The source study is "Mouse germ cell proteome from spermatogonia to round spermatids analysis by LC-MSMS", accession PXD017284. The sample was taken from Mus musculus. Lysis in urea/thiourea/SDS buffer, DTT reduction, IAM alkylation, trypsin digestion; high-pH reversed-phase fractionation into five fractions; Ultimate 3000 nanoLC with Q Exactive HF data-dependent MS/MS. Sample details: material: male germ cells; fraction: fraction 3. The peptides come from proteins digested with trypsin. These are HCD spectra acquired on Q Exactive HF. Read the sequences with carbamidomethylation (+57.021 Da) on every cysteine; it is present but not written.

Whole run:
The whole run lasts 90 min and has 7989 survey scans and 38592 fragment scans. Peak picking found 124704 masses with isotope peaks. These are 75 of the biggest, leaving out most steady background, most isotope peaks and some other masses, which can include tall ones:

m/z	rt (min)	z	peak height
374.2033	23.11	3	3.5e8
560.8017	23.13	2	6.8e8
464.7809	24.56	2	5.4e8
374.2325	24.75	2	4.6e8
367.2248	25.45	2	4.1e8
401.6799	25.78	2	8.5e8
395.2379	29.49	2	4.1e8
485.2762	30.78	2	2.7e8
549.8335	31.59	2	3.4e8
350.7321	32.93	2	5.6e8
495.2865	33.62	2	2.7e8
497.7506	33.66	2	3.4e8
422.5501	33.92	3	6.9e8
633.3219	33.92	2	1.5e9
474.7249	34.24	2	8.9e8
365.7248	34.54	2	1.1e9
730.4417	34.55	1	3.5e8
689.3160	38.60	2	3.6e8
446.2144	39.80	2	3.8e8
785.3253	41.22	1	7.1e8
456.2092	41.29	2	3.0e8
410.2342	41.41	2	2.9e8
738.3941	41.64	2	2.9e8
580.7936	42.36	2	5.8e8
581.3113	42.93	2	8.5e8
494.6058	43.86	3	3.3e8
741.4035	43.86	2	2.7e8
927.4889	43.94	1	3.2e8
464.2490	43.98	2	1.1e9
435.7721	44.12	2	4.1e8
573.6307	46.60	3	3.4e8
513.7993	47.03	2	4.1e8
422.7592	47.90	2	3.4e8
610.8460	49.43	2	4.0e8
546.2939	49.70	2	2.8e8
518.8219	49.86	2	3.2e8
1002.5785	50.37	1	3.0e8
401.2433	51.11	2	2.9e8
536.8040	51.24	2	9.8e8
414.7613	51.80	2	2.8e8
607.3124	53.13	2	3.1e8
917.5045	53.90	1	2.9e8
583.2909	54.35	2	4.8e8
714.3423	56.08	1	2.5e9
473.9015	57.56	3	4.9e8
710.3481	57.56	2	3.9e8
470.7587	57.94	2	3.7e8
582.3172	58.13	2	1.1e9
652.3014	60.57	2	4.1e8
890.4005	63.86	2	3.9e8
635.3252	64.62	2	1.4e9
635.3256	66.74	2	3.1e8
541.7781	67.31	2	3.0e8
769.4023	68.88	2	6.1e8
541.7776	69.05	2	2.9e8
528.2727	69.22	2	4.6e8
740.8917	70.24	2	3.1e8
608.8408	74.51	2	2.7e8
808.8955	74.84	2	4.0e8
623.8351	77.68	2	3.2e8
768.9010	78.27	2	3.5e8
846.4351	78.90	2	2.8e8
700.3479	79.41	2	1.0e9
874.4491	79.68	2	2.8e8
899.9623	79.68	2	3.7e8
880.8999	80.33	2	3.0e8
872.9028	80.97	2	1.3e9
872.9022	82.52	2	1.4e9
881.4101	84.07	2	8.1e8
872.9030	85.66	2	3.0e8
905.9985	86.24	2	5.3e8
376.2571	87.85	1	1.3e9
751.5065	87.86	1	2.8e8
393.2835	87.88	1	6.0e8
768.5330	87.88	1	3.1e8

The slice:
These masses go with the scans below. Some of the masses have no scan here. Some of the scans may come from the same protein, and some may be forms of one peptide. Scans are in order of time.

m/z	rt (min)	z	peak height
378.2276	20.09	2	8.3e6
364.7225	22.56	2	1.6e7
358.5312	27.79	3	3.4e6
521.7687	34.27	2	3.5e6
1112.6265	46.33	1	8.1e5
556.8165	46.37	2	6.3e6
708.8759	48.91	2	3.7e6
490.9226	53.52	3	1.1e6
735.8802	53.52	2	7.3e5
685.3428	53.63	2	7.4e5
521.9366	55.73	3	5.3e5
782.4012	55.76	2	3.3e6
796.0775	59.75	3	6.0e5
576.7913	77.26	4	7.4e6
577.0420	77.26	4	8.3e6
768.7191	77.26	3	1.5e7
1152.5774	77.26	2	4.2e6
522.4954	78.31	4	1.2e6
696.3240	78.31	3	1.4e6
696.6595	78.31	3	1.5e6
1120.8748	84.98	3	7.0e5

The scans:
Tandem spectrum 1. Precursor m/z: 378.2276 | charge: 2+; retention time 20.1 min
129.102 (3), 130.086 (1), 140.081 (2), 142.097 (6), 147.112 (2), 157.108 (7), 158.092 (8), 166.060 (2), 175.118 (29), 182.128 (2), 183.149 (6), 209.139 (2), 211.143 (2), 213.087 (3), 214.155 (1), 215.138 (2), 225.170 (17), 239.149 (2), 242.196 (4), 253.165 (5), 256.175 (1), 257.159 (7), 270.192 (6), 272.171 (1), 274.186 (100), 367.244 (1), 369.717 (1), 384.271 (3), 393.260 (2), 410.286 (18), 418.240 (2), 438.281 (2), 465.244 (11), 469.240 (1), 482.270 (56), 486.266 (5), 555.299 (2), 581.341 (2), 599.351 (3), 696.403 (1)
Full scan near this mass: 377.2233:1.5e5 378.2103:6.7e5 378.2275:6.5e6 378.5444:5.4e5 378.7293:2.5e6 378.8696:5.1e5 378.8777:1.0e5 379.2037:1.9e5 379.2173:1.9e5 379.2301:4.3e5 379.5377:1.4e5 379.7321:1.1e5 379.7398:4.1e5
Proposed peptides:
- GKPQAVR (40%)
Fragment ions: {"y2": 274.19, "b5": 482.27, "y1": 175.12, "b5-NH3": 465.24, "y1-NH3": 158.09, "y1-H2O": 157.11, "y2-NH3": 257.16, "b6": 581.34, "parent-NH3++": 369.72, "y2-H2O": 256.18}

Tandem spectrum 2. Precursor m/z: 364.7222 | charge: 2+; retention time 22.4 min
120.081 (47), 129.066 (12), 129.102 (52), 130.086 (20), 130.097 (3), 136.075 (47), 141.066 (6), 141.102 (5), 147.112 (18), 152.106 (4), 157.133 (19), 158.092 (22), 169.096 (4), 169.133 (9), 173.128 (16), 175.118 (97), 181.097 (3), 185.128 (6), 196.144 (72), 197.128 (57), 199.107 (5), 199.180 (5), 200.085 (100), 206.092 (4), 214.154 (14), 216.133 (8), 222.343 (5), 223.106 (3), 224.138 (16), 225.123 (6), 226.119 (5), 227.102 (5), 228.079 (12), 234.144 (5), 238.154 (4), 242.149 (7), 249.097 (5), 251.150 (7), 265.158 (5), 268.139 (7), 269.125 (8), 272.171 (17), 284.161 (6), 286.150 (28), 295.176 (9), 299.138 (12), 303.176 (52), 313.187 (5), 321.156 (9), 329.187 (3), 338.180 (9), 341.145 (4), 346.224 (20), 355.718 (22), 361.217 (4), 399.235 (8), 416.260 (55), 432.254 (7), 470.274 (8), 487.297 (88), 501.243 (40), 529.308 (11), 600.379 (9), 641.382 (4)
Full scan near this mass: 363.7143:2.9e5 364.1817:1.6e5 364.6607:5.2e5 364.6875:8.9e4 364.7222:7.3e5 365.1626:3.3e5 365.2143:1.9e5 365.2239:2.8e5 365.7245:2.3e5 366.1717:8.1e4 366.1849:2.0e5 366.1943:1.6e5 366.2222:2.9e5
Proposed peptides:
- GALAQLR (70%)
- GALALQR (20%)
The order of two neighbouring residues is in doubt.
Fragment ions (top candidate): {"y1": 175.12, "y4": 487.30, "y3": 416.26, "parent-H2O++": 355.72, "y1-NH3": 158.09, "b3-H2O": 224.14, "a3": 214.15, "b2": 129.07, "b4-H2O": 295.18, "y5": 600.38, "y3-NH3": 399.24, "y4-NH3": 470.27, "b3": 242.15, "b4": 313.19}

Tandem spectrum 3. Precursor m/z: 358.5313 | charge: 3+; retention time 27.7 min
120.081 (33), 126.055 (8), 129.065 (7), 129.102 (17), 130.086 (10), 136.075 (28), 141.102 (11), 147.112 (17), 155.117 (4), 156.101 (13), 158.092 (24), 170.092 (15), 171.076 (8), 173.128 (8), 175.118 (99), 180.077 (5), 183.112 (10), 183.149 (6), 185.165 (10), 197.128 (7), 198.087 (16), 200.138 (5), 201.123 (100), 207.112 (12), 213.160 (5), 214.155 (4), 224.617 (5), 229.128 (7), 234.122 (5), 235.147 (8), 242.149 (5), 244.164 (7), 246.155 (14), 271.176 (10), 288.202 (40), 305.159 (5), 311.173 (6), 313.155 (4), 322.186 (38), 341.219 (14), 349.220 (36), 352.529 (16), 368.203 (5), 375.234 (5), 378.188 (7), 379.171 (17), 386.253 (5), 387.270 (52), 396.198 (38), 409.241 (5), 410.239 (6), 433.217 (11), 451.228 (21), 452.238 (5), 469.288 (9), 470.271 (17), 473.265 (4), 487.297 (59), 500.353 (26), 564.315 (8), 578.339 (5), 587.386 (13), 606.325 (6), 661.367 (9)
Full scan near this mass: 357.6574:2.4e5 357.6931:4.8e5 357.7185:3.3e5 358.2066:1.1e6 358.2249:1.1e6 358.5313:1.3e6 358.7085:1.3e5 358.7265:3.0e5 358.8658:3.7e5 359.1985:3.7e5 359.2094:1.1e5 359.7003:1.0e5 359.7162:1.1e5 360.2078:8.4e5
Proposed peptides:
- QQRPLEFR (99%)
Fragment ions: {"y1": 175.12, "y2": 322.19, "b3-NH3": 396.20, "Imm-F": 120.08, "y1-NH3": 158.09, "y3": 451.23, "parent-H2O+++": 352.53, "b3++": 207.11, "y3-H2O": 433.22, "y5": 661.37, "y4": 564.32, "a2": 229.13, "b5-NH3": 606.33, "y2-NH3": 305.16, "y6++": 409.24, "y7++": 473.27}

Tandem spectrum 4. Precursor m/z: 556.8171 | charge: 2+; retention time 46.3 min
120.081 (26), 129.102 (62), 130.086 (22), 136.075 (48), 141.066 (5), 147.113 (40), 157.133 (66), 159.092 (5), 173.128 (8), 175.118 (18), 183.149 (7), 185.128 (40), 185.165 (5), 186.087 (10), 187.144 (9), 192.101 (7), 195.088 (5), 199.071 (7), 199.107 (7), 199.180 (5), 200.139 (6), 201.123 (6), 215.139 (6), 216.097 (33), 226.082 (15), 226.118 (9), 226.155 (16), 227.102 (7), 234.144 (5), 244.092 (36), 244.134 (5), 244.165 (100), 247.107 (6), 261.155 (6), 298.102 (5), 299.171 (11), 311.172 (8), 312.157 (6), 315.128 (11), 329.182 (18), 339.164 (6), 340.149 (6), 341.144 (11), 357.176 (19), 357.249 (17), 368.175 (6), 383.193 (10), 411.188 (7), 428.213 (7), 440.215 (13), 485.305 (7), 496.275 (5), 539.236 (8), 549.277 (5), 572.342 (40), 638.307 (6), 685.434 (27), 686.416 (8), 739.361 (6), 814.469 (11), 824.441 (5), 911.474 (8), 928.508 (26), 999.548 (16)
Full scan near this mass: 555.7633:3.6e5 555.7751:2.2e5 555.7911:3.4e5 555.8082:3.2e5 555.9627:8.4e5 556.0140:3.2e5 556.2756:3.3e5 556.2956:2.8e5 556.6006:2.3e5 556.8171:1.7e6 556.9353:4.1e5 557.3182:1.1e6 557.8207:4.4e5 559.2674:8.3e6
Proposed peptides:
- LANELSQLPK (99%)
Fragment ions: {"y2": 244.17, "a2": 157.13, "y1-H2O": 129.10, "y1": 147.11, "b2": 185.13, "y5": 572.34, "int NE": 244.09, "int SQ": 216.10, "y8": 928.51, "y1-NH3": 130.09, "int NEL": 357.18, "int LSQ": 329.18, "y3": 357.25, "y9": 999.55, "y2-H2O": 226.16, "int NE-H2O": 226.08, "int ANE": 315.13, "b3": 299.17, "y7": 814.47, "int AN": 186.09, "int LSQ-H2O": 311.17, "int LS-CO": 173.13, "y8-NH3": 911.47, "b4": 428.21, "b4-NH3": 411.19, "y4": 485.31, "int LS": 201.12, "int NEL-H2O": 339.16, "b7-NH3": 739.36}

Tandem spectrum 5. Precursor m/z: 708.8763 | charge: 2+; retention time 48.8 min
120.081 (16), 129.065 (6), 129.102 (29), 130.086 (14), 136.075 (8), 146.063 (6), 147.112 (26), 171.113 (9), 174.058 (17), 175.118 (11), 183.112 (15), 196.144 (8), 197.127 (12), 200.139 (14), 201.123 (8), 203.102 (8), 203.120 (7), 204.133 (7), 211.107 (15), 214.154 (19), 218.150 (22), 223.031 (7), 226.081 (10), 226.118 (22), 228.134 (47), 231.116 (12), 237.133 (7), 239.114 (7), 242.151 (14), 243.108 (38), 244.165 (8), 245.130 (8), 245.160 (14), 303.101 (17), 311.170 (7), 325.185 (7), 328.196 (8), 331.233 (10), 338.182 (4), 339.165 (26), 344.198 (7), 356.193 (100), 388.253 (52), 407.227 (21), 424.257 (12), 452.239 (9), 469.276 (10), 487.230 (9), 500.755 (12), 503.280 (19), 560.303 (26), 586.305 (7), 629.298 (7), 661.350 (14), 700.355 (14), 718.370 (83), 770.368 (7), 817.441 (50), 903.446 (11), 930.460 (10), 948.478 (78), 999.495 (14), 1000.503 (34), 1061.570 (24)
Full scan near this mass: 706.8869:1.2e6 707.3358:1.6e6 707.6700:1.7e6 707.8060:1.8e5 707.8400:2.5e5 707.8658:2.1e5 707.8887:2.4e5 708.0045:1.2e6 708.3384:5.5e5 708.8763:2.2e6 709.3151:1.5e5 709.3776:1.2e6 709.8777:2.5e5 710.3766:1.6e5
Proposed peptides:
- LNQIMVGTGN(+0.98)GLAK (99%)
Fragment ions: {"b3": 356.19, "y8": 718.37, "y10": 948.48, "y4": 388.25, "y9": 817.44, "b2": 228.13, "int NQ": 243.11, "y1-H2O": 129.10, "b3-NH3": 339.17, "y6": 560.30, "y1": 147.11, "y11": 1061.57, "y2": 218.15, "y5": 503.28, "int QI-CO": 214.15, "b2-NH3": 211.11, "y7": 661.35, "y1-NH3": 130.09, "int QI": 242.15, "a2": 200.14, "int MV": 231.12, "b4": 469.28, "y3": 331.23, "int NQIM": 487.23, "int GL": 171.11, "y2-NH3": 201.12, "int IM": 245.13, "a3": 328.20, "y12-H2O++": 586.31, "int IMV": 344.20, "int MV-CO": 203.12, "b3-H2O": 338.18}

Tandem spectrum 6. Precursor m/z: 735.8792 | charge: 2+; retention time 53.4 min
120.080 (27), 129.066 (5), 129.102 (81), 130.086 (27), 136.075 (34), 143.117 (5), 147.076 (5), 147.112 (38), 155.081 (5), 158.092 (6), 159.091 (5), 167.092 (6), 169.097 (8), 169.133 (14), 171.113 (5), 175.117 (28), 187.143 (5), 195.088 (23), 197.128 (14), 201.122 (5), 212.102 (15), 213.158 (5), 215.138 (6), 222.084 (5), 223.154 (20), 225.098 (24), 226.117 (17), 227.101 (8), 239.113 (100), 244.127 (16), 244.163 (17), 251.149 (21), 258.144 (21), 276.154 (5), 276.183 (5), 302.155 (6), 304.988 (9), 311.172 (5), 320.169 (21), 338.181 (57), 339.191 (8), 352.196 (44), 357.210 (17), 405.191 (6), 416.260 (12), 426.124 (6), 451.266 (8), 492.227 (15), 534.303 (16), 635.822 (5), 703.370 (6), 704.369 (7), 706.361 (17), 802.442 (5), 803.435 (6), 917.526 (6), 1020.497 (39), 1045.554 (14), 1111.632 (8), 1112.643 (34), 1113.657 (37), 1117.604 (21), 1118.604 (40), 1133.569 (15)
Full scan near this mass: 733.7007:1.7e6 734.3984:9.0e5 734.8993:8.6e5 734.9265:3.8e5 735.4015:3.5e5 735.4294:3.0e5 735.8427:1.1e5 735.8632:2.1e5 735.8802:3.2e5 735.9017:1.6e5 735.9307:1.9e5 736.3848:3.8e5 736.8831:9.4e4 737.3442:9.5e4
Proposed peptides:
- ISHLWQTLSEEK (99%)
Fragment ions: {"y1-H2O": 129.10, "b3": 338.18, "y8": 1020.50, "y1": 147.11, "y1-NH3": 130.09, "b3-H2O": 320.17, "y2-H2O": 258.14, "y6": 706.36, "y9": 1133.57, "y4": 492.23, "b4": 451.27, "y3": 405.19, "y2": 276.15, "b2": 201.12, "y10++": 635.82, "Imm-W": 159.09}

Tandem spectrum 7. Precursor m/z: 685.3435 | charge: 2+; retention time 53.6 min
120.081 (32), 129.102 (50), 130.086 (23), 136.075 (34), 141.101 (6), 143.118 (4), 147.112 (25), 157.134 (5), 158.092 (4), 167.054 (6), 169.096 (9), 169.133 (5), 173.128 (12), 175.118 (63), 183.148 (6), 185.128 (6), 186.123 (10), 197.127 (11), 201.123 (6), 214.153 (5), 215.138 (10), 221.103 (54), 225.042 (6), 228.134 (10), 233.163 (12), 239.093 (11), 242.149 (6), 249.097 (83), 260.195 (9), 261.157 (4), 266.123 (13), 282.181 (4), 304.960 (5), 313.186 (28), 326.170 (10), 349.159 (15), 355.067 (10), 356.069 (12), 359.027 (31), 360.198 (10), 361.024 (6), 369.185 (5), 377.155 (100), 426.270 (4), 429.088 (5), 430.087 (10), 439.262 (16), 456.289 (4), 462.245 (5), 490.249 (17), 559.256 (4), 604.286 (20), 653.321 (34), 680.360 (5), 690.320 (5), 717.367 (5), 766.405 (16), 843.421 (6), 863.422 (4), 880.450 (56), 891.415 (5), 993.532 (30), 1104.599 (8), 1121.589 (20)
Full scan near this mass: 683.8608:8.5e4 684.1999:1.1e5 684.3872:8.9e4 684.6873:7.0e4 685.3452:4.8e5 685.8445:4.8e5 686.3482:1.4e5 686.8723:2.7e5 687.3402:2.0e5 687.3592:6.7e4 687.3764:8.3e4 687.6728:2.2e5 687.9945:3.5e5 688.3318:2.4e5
Proposed peptides:
- (-17.03)-QHQINIYLSDR (99%)
Fragment ions: {"b3": 377.16, "b2": 249.10, "y1": 175.12, "y7": 880.45, "a2": 221.10, "Imm-Y": 136.08, "y5": 653.32, "b8": 993.53, "b5": 604.29, "y9": 1121.59, "b4": 490.25, "y6": 766.41, "a3": 349.16, "int HQ": 266.12, "int LS-CO": 173.13, "int IN": 228.13, "int QI": 242.15, "int LS": 201.12, "b6": 717.37, "a4": 462.25, "int QI-CO": 214.15, "y1-NH3": 158.09}

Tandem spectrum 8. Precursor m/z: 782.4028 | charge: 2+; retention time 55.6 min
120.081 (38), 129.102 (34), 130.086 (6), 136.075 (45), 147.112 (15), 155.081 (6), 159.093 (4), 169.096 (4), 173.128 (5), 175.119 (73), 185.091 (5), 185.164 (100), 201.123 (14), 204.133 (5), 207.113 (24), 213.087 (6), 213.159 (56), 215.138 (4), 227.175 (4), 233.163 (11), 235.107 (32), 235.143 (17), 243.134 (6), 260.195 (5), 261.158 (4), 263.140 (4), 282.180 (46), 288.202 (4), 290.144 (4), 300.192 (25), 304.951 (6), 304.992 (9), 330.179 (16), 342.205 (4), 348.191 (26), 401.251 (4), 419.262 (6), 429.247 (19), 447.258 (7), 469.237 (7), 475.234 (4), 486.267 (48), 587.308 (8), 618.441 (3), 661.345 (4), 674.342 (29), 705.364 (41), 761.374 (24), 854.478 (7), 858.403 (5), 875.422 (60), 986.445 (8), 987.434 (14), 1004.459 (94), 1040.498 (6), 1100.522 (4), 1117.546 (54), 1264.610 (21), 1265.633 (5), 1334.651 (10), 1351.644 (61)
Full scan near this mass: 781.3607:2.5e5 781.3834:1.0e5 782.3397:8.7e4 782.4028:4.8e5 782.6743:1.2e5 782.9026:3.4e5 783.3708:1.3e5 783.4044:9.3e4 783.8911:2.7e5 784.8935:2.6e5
Proposed peptides:
- VISFIENSSTPVDR (99%)
Fragment ions: {"a2": 185.16, "y9": 1004.46, "y1": 175.12, "y12": 1351.64, "y8": 875.42, "b2": 213.16, "y10": 1117.55, "y4": 486.27, "b3-H2O": 282.18, "Imm-F": 120.08, "int SF": 235.11, "y6": 674.34, "int ISF": 348.19, "b3": 300.19, "y7": 761.37, "int SF-CO": 207.11, "y11": 1264.61, "b4-H2O": 429.25, "int ISF-H2O": 330.18, "y9-NH3": 987.43, "int IS": 201.12, "int FI-CO": 233.16, "y5": 587.31, "y9-H2O": 986.45, "b4": 447.26, "y4-NH3": 469.24, "int IE": 243.13, "a4": 419.26, "y8-NH3": 858.40, "int IS-CO": 173.13, "int IE-CO": 215.14, "int FI": 261.16, "y10-NH3": 1100.52, "y2": 290.14}

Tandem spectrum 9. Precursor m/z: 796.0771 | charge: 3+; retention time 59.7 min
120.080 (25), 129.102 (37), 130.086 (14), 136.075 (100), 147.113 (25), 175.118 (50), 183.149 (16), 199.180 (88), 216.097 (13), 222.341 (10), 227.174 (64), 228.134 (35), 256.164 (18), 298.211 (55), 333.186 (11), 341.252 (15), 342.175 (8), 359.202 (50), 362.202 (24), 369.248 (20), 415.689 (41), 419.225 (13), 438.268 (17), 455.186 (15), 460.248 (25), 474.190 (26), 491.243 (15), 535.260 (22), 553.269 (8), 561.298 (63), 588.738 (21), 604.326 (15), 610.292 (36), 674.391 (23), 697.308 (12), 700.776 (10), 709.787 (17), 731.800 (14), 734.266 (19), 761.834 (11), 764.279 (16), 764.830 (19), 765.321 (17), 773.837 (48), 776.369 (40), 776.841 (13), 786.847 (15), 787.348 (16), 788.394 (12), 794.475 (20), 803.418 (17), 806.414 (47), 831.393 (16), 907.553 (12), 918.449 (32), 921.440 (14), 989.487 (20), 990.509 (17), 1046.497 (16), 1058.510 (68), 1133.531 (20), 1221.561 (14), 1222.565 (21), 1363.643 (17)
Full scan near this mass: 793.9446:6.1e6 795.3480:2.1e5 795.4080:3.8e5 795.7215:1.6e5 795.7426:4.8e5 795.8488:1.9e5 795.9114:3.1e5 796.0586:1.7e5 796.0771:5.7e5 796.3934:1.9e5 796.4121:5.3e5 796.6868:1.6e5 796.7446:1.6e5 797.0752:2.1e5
Proposed peptides:
- KLVNPLELGNSSSQDEITTPSR selected as M+1 (99%)
Fragment ions: {"y5": 561.30, "y1": 175.12, "y3": 359.20, "y8": 918.45, "y4": 460.25, "y6": 674.39, "b7": 794.48, "y10": 1133.53, "y7": 803.42, "b4-NH3": 438.27, "y9": 1046.50, "b3": 341.25, "b8": 907.55, "y3-NH3": 342.18}

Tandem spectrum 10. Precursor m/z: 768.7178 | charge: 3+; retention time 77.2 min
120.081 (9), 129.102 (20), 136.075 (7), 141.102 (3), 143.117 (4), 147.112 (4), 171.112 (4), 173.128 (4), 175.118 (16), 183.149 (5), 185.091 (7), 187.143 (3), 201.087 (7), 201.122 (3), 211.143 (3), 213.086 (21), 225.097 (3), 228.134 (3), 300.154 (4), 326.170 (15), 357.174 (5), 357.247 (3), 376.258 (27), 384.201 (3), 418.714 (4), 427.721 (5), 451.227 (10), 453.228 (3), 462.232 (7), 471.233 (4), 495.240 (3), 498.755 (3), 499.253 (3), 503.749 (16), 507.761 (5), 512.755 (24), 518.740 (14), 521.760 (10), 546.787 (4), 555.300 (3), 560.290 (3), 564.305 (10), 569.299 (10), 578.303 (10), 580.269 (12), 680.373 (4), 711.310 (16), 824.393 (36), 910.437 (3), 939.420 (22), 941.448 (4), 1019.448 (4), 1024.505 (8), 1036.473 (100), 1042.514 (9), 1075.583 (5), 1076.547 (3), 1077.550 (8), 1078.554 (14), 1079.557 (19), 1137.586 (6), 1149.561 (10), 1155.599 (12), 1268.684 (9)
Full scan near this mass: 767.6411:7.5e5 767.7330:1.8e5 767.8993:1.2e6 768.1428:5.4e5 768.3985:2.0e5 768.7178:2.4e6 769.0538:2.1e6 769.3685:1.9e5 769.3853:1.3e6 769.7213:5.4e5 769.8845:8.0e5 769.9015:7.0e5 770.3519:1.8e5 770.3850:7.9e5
Proposed peptides:
- KVDLSHSSSTLLPDLMEFER (99%)
Fragment ions: {"y8": 1036.47, "y6": 824.39, "b10-H2O++": 512.76, "y7": 939.42, "int PD": 213.09, "y5": 711.31, "y1": 175.12, "b3-NH3": 326.17, "y8++": 518.74, "b11": 1155.60, "y4": 580.27, "y3": 451.23, "b11++": 578.30, "b11-H2O++": 569.30, "y9": 1149.56, "b10++": 521.76, "Imm-F": 120.08, "b10": 1042.51, "b12": 1268.68, "b10-H2O": 1024.51, "int PD-CO": 185.09, "b9-H2O++": 462.23, "b11-H2O": 1137.59, "b8++": 427.72, "int LS-CO": 173.13, "b6": 680.37, "y8-NH3": 1019.45, "b8-H2O++": 418.71, "b9++": 471.23, "int SH": 225.10, "b2-NH3": 211.14, "int LS": 201.12, "b7++": 384.20}

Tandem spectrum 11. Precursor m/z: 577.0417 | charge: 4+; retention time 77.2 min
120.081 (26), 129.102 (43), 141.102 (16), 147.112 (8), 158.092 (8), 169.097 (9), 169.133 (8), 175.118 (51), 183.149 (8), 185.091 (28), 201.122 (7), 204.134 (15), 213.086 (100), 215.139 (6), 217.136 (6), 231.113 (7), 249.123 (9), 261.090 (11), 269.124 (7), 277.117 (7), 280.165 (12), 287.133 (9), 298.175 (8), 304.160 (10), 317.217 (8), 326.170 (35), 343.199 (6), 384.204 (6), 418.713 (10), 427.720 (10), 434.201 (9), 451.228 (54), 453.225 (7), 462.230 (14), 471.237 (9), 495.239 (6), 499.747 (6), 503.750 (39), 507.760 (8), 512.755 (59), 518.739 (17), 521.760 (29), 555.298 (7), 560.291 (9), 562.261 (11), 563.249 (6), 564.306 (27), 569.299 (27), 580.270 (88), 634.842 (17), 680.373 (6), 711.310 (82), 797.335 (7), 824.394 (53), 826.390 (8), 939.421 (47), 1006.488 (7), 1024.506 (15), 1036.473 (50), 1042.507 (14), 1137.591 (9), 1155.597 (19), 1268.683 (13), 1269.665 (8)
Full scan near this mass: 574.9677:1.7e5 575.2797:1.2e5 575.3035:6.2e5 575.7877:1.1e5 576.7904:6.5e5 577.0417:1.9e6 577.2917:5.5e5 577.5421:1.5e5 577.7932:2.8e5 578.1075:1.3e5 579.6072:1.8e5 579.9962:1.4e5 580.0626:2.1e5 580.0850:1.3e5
Proposed peptides:
- KVDLSHSSSTLLPDLMEFER selected as M+1 (99%)
Fragment ions: {"int PD": 213.09, "y4": 580.27, "y5": 711.31, "b10-H2O++": 512.76, "y3": 451.23, "y6": 824.39, "y1": 175.12, "y8": 1036.47, "y7": 939.42, "b3-NH3": 326.17, "b10++": 521.76, "int PD-CO": 185.09, "b11-H2O++": 569.30, "Imm-F": 120.08, "b11": 1155.60, "y8++": 518.74, "b12++": 634.84, "b10-H2O": 1024.51, "b10": 1042.51, "b9-H2O++": 462.23, "b12": 1268.68, "y4-H2O": 562.26, "int ME": 261.09, "b8++": 427.72, "y2": 304.16, "b8-H2O++": 418.71, "y3-NH3": 434.20, "y2-NH3": 287.13, "int EF-CO": 249.12, "b11-H2O": 1137.59, "b9++": 471.24, "y1-NH3": 158.09, "int EF": 277.12, "int LS": 201.12, "y4-NH3": 563.25, "b7++": 384.20, "int TL": 215.14, "b6": 680.37, "b3": 343.20}

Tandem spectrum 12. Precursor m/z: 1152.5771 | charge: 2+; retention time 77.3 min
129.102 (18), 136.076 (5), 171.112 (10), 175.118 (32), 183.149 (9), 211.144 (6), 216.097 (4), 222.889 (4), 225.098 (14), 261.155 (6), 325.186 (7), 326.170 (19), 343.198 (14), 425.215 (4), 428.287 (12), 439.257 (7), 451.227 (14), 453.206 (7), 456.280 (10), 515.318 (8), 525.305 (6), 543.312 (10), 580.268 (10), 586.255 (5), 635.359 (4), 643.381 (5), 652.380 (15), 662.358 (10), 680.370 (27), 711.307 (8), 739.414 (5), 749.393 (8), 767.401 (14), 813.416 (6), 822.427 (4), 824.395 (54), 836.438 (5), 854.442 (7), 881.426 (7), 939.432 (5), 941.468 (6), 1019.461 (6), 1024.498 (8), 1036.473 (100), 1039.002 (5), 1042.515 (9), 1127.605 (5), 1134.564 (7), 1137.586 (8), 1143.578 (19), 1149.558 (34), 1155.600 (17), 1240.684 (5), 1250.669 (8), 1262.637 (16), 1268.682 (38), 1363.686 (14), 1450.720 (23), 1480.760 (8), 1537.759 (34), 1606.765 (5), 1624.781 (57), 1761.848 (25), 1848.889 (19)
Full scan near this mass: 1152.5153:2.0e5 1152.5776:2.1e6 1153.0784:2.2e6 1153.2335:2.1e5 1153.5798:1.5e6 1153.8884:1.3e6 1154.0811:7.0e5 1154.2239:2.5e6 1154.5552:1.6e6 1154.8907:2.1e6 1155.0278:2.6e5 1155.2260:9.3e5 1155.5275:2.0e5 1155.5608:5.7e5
The same neutral mass as scan 10, at another charge and at about the same time. Recurring here: that scan's y1, y3, y4, y5, y6, y7, y8 and y9.
Proposed peptides:
- KVDLSHSSSTLLPDLMEFER (99%)
Fragment ions: {"y8": 1036.47, "y14": 1624.78, "y6": 824.40, "b12": 1268.68, "y13": 1537.76, "y9": 1149.56, "y1": 175.12, "b6": 680.37, "y15": 1761.85, "y12": 1450.72, "parent-H2O++": 1143.58, "b3-NH3": 326.17, "y16": 1848.89, "b11": 1155.60, "y10": 1262.64, "a6": 652.38, "y11": 1363.69, "int SH": 225.10, "b3": 343.20, "b7": 767.40, "y3": 451.23, "a4": 428.29, "b5": 543.31, "y4": 580.27, "b4": 456.28, "b6-H2O": 662.36, "b10": 1042.52, "a5": 515.32, "b14": 1480.76, "b11-H2O": 1137.59, "b7-H2O": 749.39, "y5": 711.31, "b10-H2O": 1024.50, "b12-H2O": 1250.67, "b3-H2O": 325.19, "b8": 854.44, "b4-NH3": 439.26, "y15++": 881.43, "int DLSH": 453.21, "b2-NH3": 211.14, "b5-H2O": 525.31, "b9": 941.47, "y8-NH3": 1019.46, "y18++": 1039.00, "y7": 939.43, "y14-H2O": 1606.77, "a11": 1127.61, "int PDLME": 586.26, "a12": 1240.68, "int LSHS": 425.22}

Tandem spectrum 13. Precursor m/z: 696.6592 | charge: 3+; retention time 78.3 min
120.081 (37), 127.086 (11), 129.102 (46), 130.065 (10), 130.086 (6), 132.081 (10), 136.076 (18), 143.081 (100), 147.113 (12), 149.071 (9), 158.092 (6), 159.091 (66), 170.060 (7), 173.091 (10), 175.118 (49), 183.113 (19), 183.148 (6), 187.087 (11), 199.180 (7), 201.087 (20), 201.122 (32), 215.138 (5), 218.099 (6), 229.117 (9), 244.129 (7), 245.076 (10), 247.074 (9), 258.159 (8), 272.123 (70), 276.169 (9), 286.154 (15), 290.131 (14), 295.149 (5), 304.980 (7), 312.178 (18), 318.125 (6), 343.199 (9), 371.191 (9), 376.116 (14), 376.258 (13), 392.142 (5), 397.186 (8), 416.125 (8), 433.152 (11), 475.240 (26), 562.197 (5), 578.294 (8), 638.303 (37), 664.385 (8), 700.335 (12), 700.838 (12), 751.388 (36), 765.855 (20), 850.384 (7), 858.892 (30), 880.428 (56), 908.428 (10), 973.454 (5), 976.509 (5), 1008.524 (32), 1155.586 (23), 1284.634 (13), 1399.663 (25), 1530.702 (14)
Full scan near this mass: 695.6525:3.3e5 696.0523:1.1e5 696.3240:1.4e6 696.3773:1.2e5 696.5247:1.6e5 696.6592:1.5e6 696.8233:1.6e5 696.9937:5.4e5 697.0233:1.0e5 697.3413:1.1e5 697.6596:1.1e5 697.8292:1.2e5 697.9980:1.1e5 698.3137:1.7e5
Proposed peptides:
- AAEVWMDEFKELYYHR selected as M+1 (99%)
Fragment ions: {"b2": 143.08, "b3": 272.12, "Imm-W": 159.09, "y6": 880.43, "y1": 175.12, "y4": 638.30, "Imm-F": 120.08, "y5": 751.39, "y7": 1008.52, "int EV-CO": 201.12, "y12++": 858.89, "y3": 475.24, "y10": 1399.66, "y8": 1155.59, "int AE": 201.09, "y11++": 765.86, "y2": 312.18, "Imm-Y": 136.08, "int VW": 286.15, "y11": 1530.70, "int WM-CO": 290.13, "int MDE": 376.12, "y9": 1284.63, "y10++ 13C": 700.84, "y10++": 700.34, "int WMD": 433.15, "int AE-CO": 173.09, "int DE": 245.08, "y13++": 908.43, "int EV": 229.12, "a4": 343.20, "int MD": 247.07, "int FK": 276.17, "b4": 371.19, "int VW-CO": 258.16, "y8++": 578.29, "y12-NH3++": 850.38, "a3": 244.13, "y1-NH3": 158.09, "int WM": 318.13, "int WMDE": 562.20, "int DEF": 392.14, "y2-NH3": 295.15}

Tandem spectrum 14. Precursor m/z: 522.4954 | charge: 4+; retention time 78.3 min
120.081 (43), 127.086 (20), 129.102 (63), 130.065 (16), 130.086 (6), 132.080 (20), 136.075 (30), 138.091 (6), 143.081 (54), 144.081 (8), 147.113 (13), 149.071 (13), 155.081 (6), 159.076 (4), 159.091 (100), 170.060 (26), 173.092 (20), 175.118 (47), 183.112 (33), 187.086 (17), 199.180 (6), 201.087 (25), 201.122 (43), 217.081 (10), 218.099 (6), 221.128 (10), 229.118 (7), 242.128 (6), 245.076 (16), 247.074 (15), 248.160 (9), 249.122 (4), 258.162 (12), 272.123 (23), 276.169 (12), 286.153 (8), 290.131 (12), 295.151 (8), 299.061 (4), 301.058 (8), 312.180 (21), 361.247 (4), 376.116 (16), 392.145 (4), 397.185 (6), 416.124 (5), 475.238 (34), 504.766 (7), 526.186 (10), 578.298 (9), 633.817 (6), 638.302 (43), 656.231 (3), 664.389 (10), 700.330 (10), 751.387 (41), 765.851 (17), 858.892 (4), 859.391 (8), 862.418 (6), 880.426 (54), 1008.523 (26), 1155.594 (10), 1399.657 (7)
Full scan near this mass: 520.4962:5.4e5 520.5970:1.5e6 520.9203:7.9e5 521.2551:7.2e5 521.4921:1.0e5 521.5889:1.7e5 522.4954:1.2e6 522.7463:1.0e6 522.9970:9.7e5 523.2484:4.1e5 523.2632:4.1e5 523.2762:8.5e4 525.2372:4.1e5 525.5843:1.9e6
Proposed peptides:
- AAEVWMDEFKELYYHR (99%)
Fragment ions: {"Imm-W": 159.09, "y6": 880.43, "b2": 143.08, "y1": 175.12, "y4": 638.30, "int EV-CO": 201.12, "Imm-F": 120.08, "y5": 751.39, "y3": 475.24, "Imm-Y": 136.08, "y7": 1008.52, "int AE": 201.09, "b3": 272.12, "y2": 312.18, "int AE-CO": 173.09, "y11++": 765.85, "int MDE": 376.12, "int DE": 245.08, "int MD": 247.07, "int FK": 276.17, "y8": 1155.59, "int DE-CO": 217.08, "y10++": 700.33, "y8++": 578.30, "int VW": 286.15, "y2-NH3": 295.15, "int EV": 229.12, "y10": 1399.66, "y7++": 504.77, "y9-H2O++": 633.82, "y6-H2O": 862.42, "int DEF": 392.15, "y12++": 858.89}

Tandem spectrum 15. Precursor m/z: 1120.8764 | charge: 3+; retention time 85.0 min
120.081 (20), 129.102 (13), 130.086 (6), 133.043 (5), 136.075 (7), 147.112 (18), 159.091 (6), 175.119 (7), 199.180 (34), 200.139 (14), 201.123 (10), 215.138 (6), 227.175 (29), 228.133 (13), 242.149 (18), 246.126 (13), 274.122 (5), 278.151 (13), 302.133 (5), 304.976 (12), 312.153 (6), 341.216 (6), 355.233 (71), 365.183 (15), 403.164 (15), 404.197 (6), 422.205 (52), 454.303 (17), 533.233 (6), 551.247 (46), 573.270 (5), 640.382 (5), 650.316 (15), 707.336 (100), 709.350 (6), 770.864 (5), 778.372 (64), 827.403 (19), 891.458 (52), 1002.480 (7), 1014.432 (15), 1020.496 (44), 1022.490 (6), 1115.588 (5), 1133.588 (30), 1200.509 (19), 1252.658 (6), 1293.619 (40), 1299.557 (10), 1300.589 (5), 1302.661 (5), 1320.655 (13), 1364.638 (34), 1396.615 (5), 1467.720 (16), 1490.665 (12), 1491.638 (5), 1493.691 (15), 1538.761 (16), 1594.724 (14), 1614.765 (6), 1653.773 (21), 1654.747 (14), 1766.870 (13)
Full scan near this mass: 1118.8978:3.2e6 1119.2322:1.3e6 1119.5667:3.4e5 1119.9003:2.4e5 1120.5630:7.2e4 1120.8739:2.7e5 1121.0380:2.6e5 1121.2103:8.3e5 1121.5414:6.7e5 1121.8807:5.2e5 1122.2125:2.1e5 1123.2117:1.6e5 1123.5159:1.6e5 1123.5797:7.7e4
Proposed peptides:
- LLQVWEQQHSAFADLTEACLELAGVEGSMK (99%)
Fragment ions: {"y7": 707.34, "b3": 355.23, "y8": 778.37, "y9": 891.46, "y4": 422.21, "y5": 551.25, "y10": 1020.50, "y12": 1293.62, "y13": 1364.64, "a2": 199.18, "y11": 1133.59, "b2": 227.18, "b14": 1653.77, "Imm-F": 120.08, "b14++": 827.40, "int LQ": 242.15, "y1": 147.11, "b4": 454.30, "b13": 1538.76, "b12": 1467.72, "y6": 650.32, "int CLE": 403.16, "y14": 1493.69, "y3": 365.18, "y15": 1594.72, "int QV-CO": 200.14, "y1-H2O": 129.10, "int CL-CO": 246.13, "int QV": 228.13, "b11": 1320.66, "b15": 1766.87, "y2": 278.15, "y10-H2O": 1002.48, "y4-H2O": 404.20, "y5-H2O": 533.23, "y1-NH3": 130.09, "Imm-W": 159.09, "int LT": 215.14, "int LQV": 341.22, "Imm-C(cam)": 133.04, "int TEA": 302.13, "y11-H2O": 1115.59, "int CL": 274.12, "b5": 640.38, "b11-H2O": 1302.66}

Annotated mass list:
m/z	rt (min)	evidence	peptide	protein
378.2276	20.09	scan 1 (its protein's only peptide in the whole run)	GKPQAVR (only a guess)	Clca1, if the peptide is right (rests on one peptide)
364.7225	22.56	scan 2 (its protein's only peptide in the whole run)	GALAQLR (uncertain)	Tmem102, if the peptide is right (rests on one peptide)
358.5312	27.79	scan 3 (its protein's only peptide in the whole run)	QQRPLEFR	Mlf2 (rests on one peptide)
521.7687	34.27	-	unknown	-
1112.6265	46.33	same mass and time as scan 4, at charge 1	LANELSQLPK	Galnt12
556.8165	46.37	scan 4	LANELSQLPK	Galnt12
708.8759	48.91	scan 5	LNQIMVGTGN(+0.98)GLAK	Wdr70
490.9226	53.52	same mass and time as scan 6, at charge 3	ISHLWQTLSEEK	Stra8
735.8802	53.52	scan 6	ISHLWQTLSEEK	Stra8
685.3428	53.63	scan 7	(-17.03)-QHQINIYLSDR	Galnt12
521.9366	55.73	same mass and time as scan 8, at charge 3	VISFIENSSTPVDR	Tbc1d23
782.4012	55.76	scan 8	VISFIENSSTPVDR	Tbc1d23
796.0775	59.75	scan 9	KLVNPLELGNSSSQDEITTPSR selected as M+1	Sycp2
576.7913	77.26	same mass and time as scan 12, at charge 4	KVDLSHSSSTLLPDLMEFER	Stra8
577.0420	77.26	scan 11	KVDLSHSSSTLLPDLMEFER selected as M+1	Stra8
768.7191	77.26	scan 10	KVDLSHSSSTLLPDLMEFER	Stra8
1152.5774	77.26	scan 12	KVDLSHSSSTLLPDLMEFER	Stra8
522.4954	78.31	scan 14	AAEVWMDEFKELYYHR	Galnt12
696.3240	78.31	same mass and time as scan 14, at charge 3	AAEVWMDEFKELYYHR	Galnt12
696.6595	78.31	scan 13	AAEVWMDEFKELYYHR selected as M+1	Galnt12
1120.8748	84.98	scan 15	LLQVWEQQHSAFADLTEACLELAGVEGSMK	Stra8

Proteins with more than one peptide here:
- Scans 4, 7, 13 and 14: 3 peptides of Polypeptide N-acetylgalactosaminyltransferase 12 (Galnt12, Q8BGT9). These scans cover residues 95-105, 182-191 and 378-393 of its 576 residues.
- Scans 6, 10, 11, 12 and 15: 3 peptides of Stimulated by retinoic acid gene 8 protein (Stra8, P70278). These scans cover residues 195-214, 246-257 and 261-290 of its 393 residues.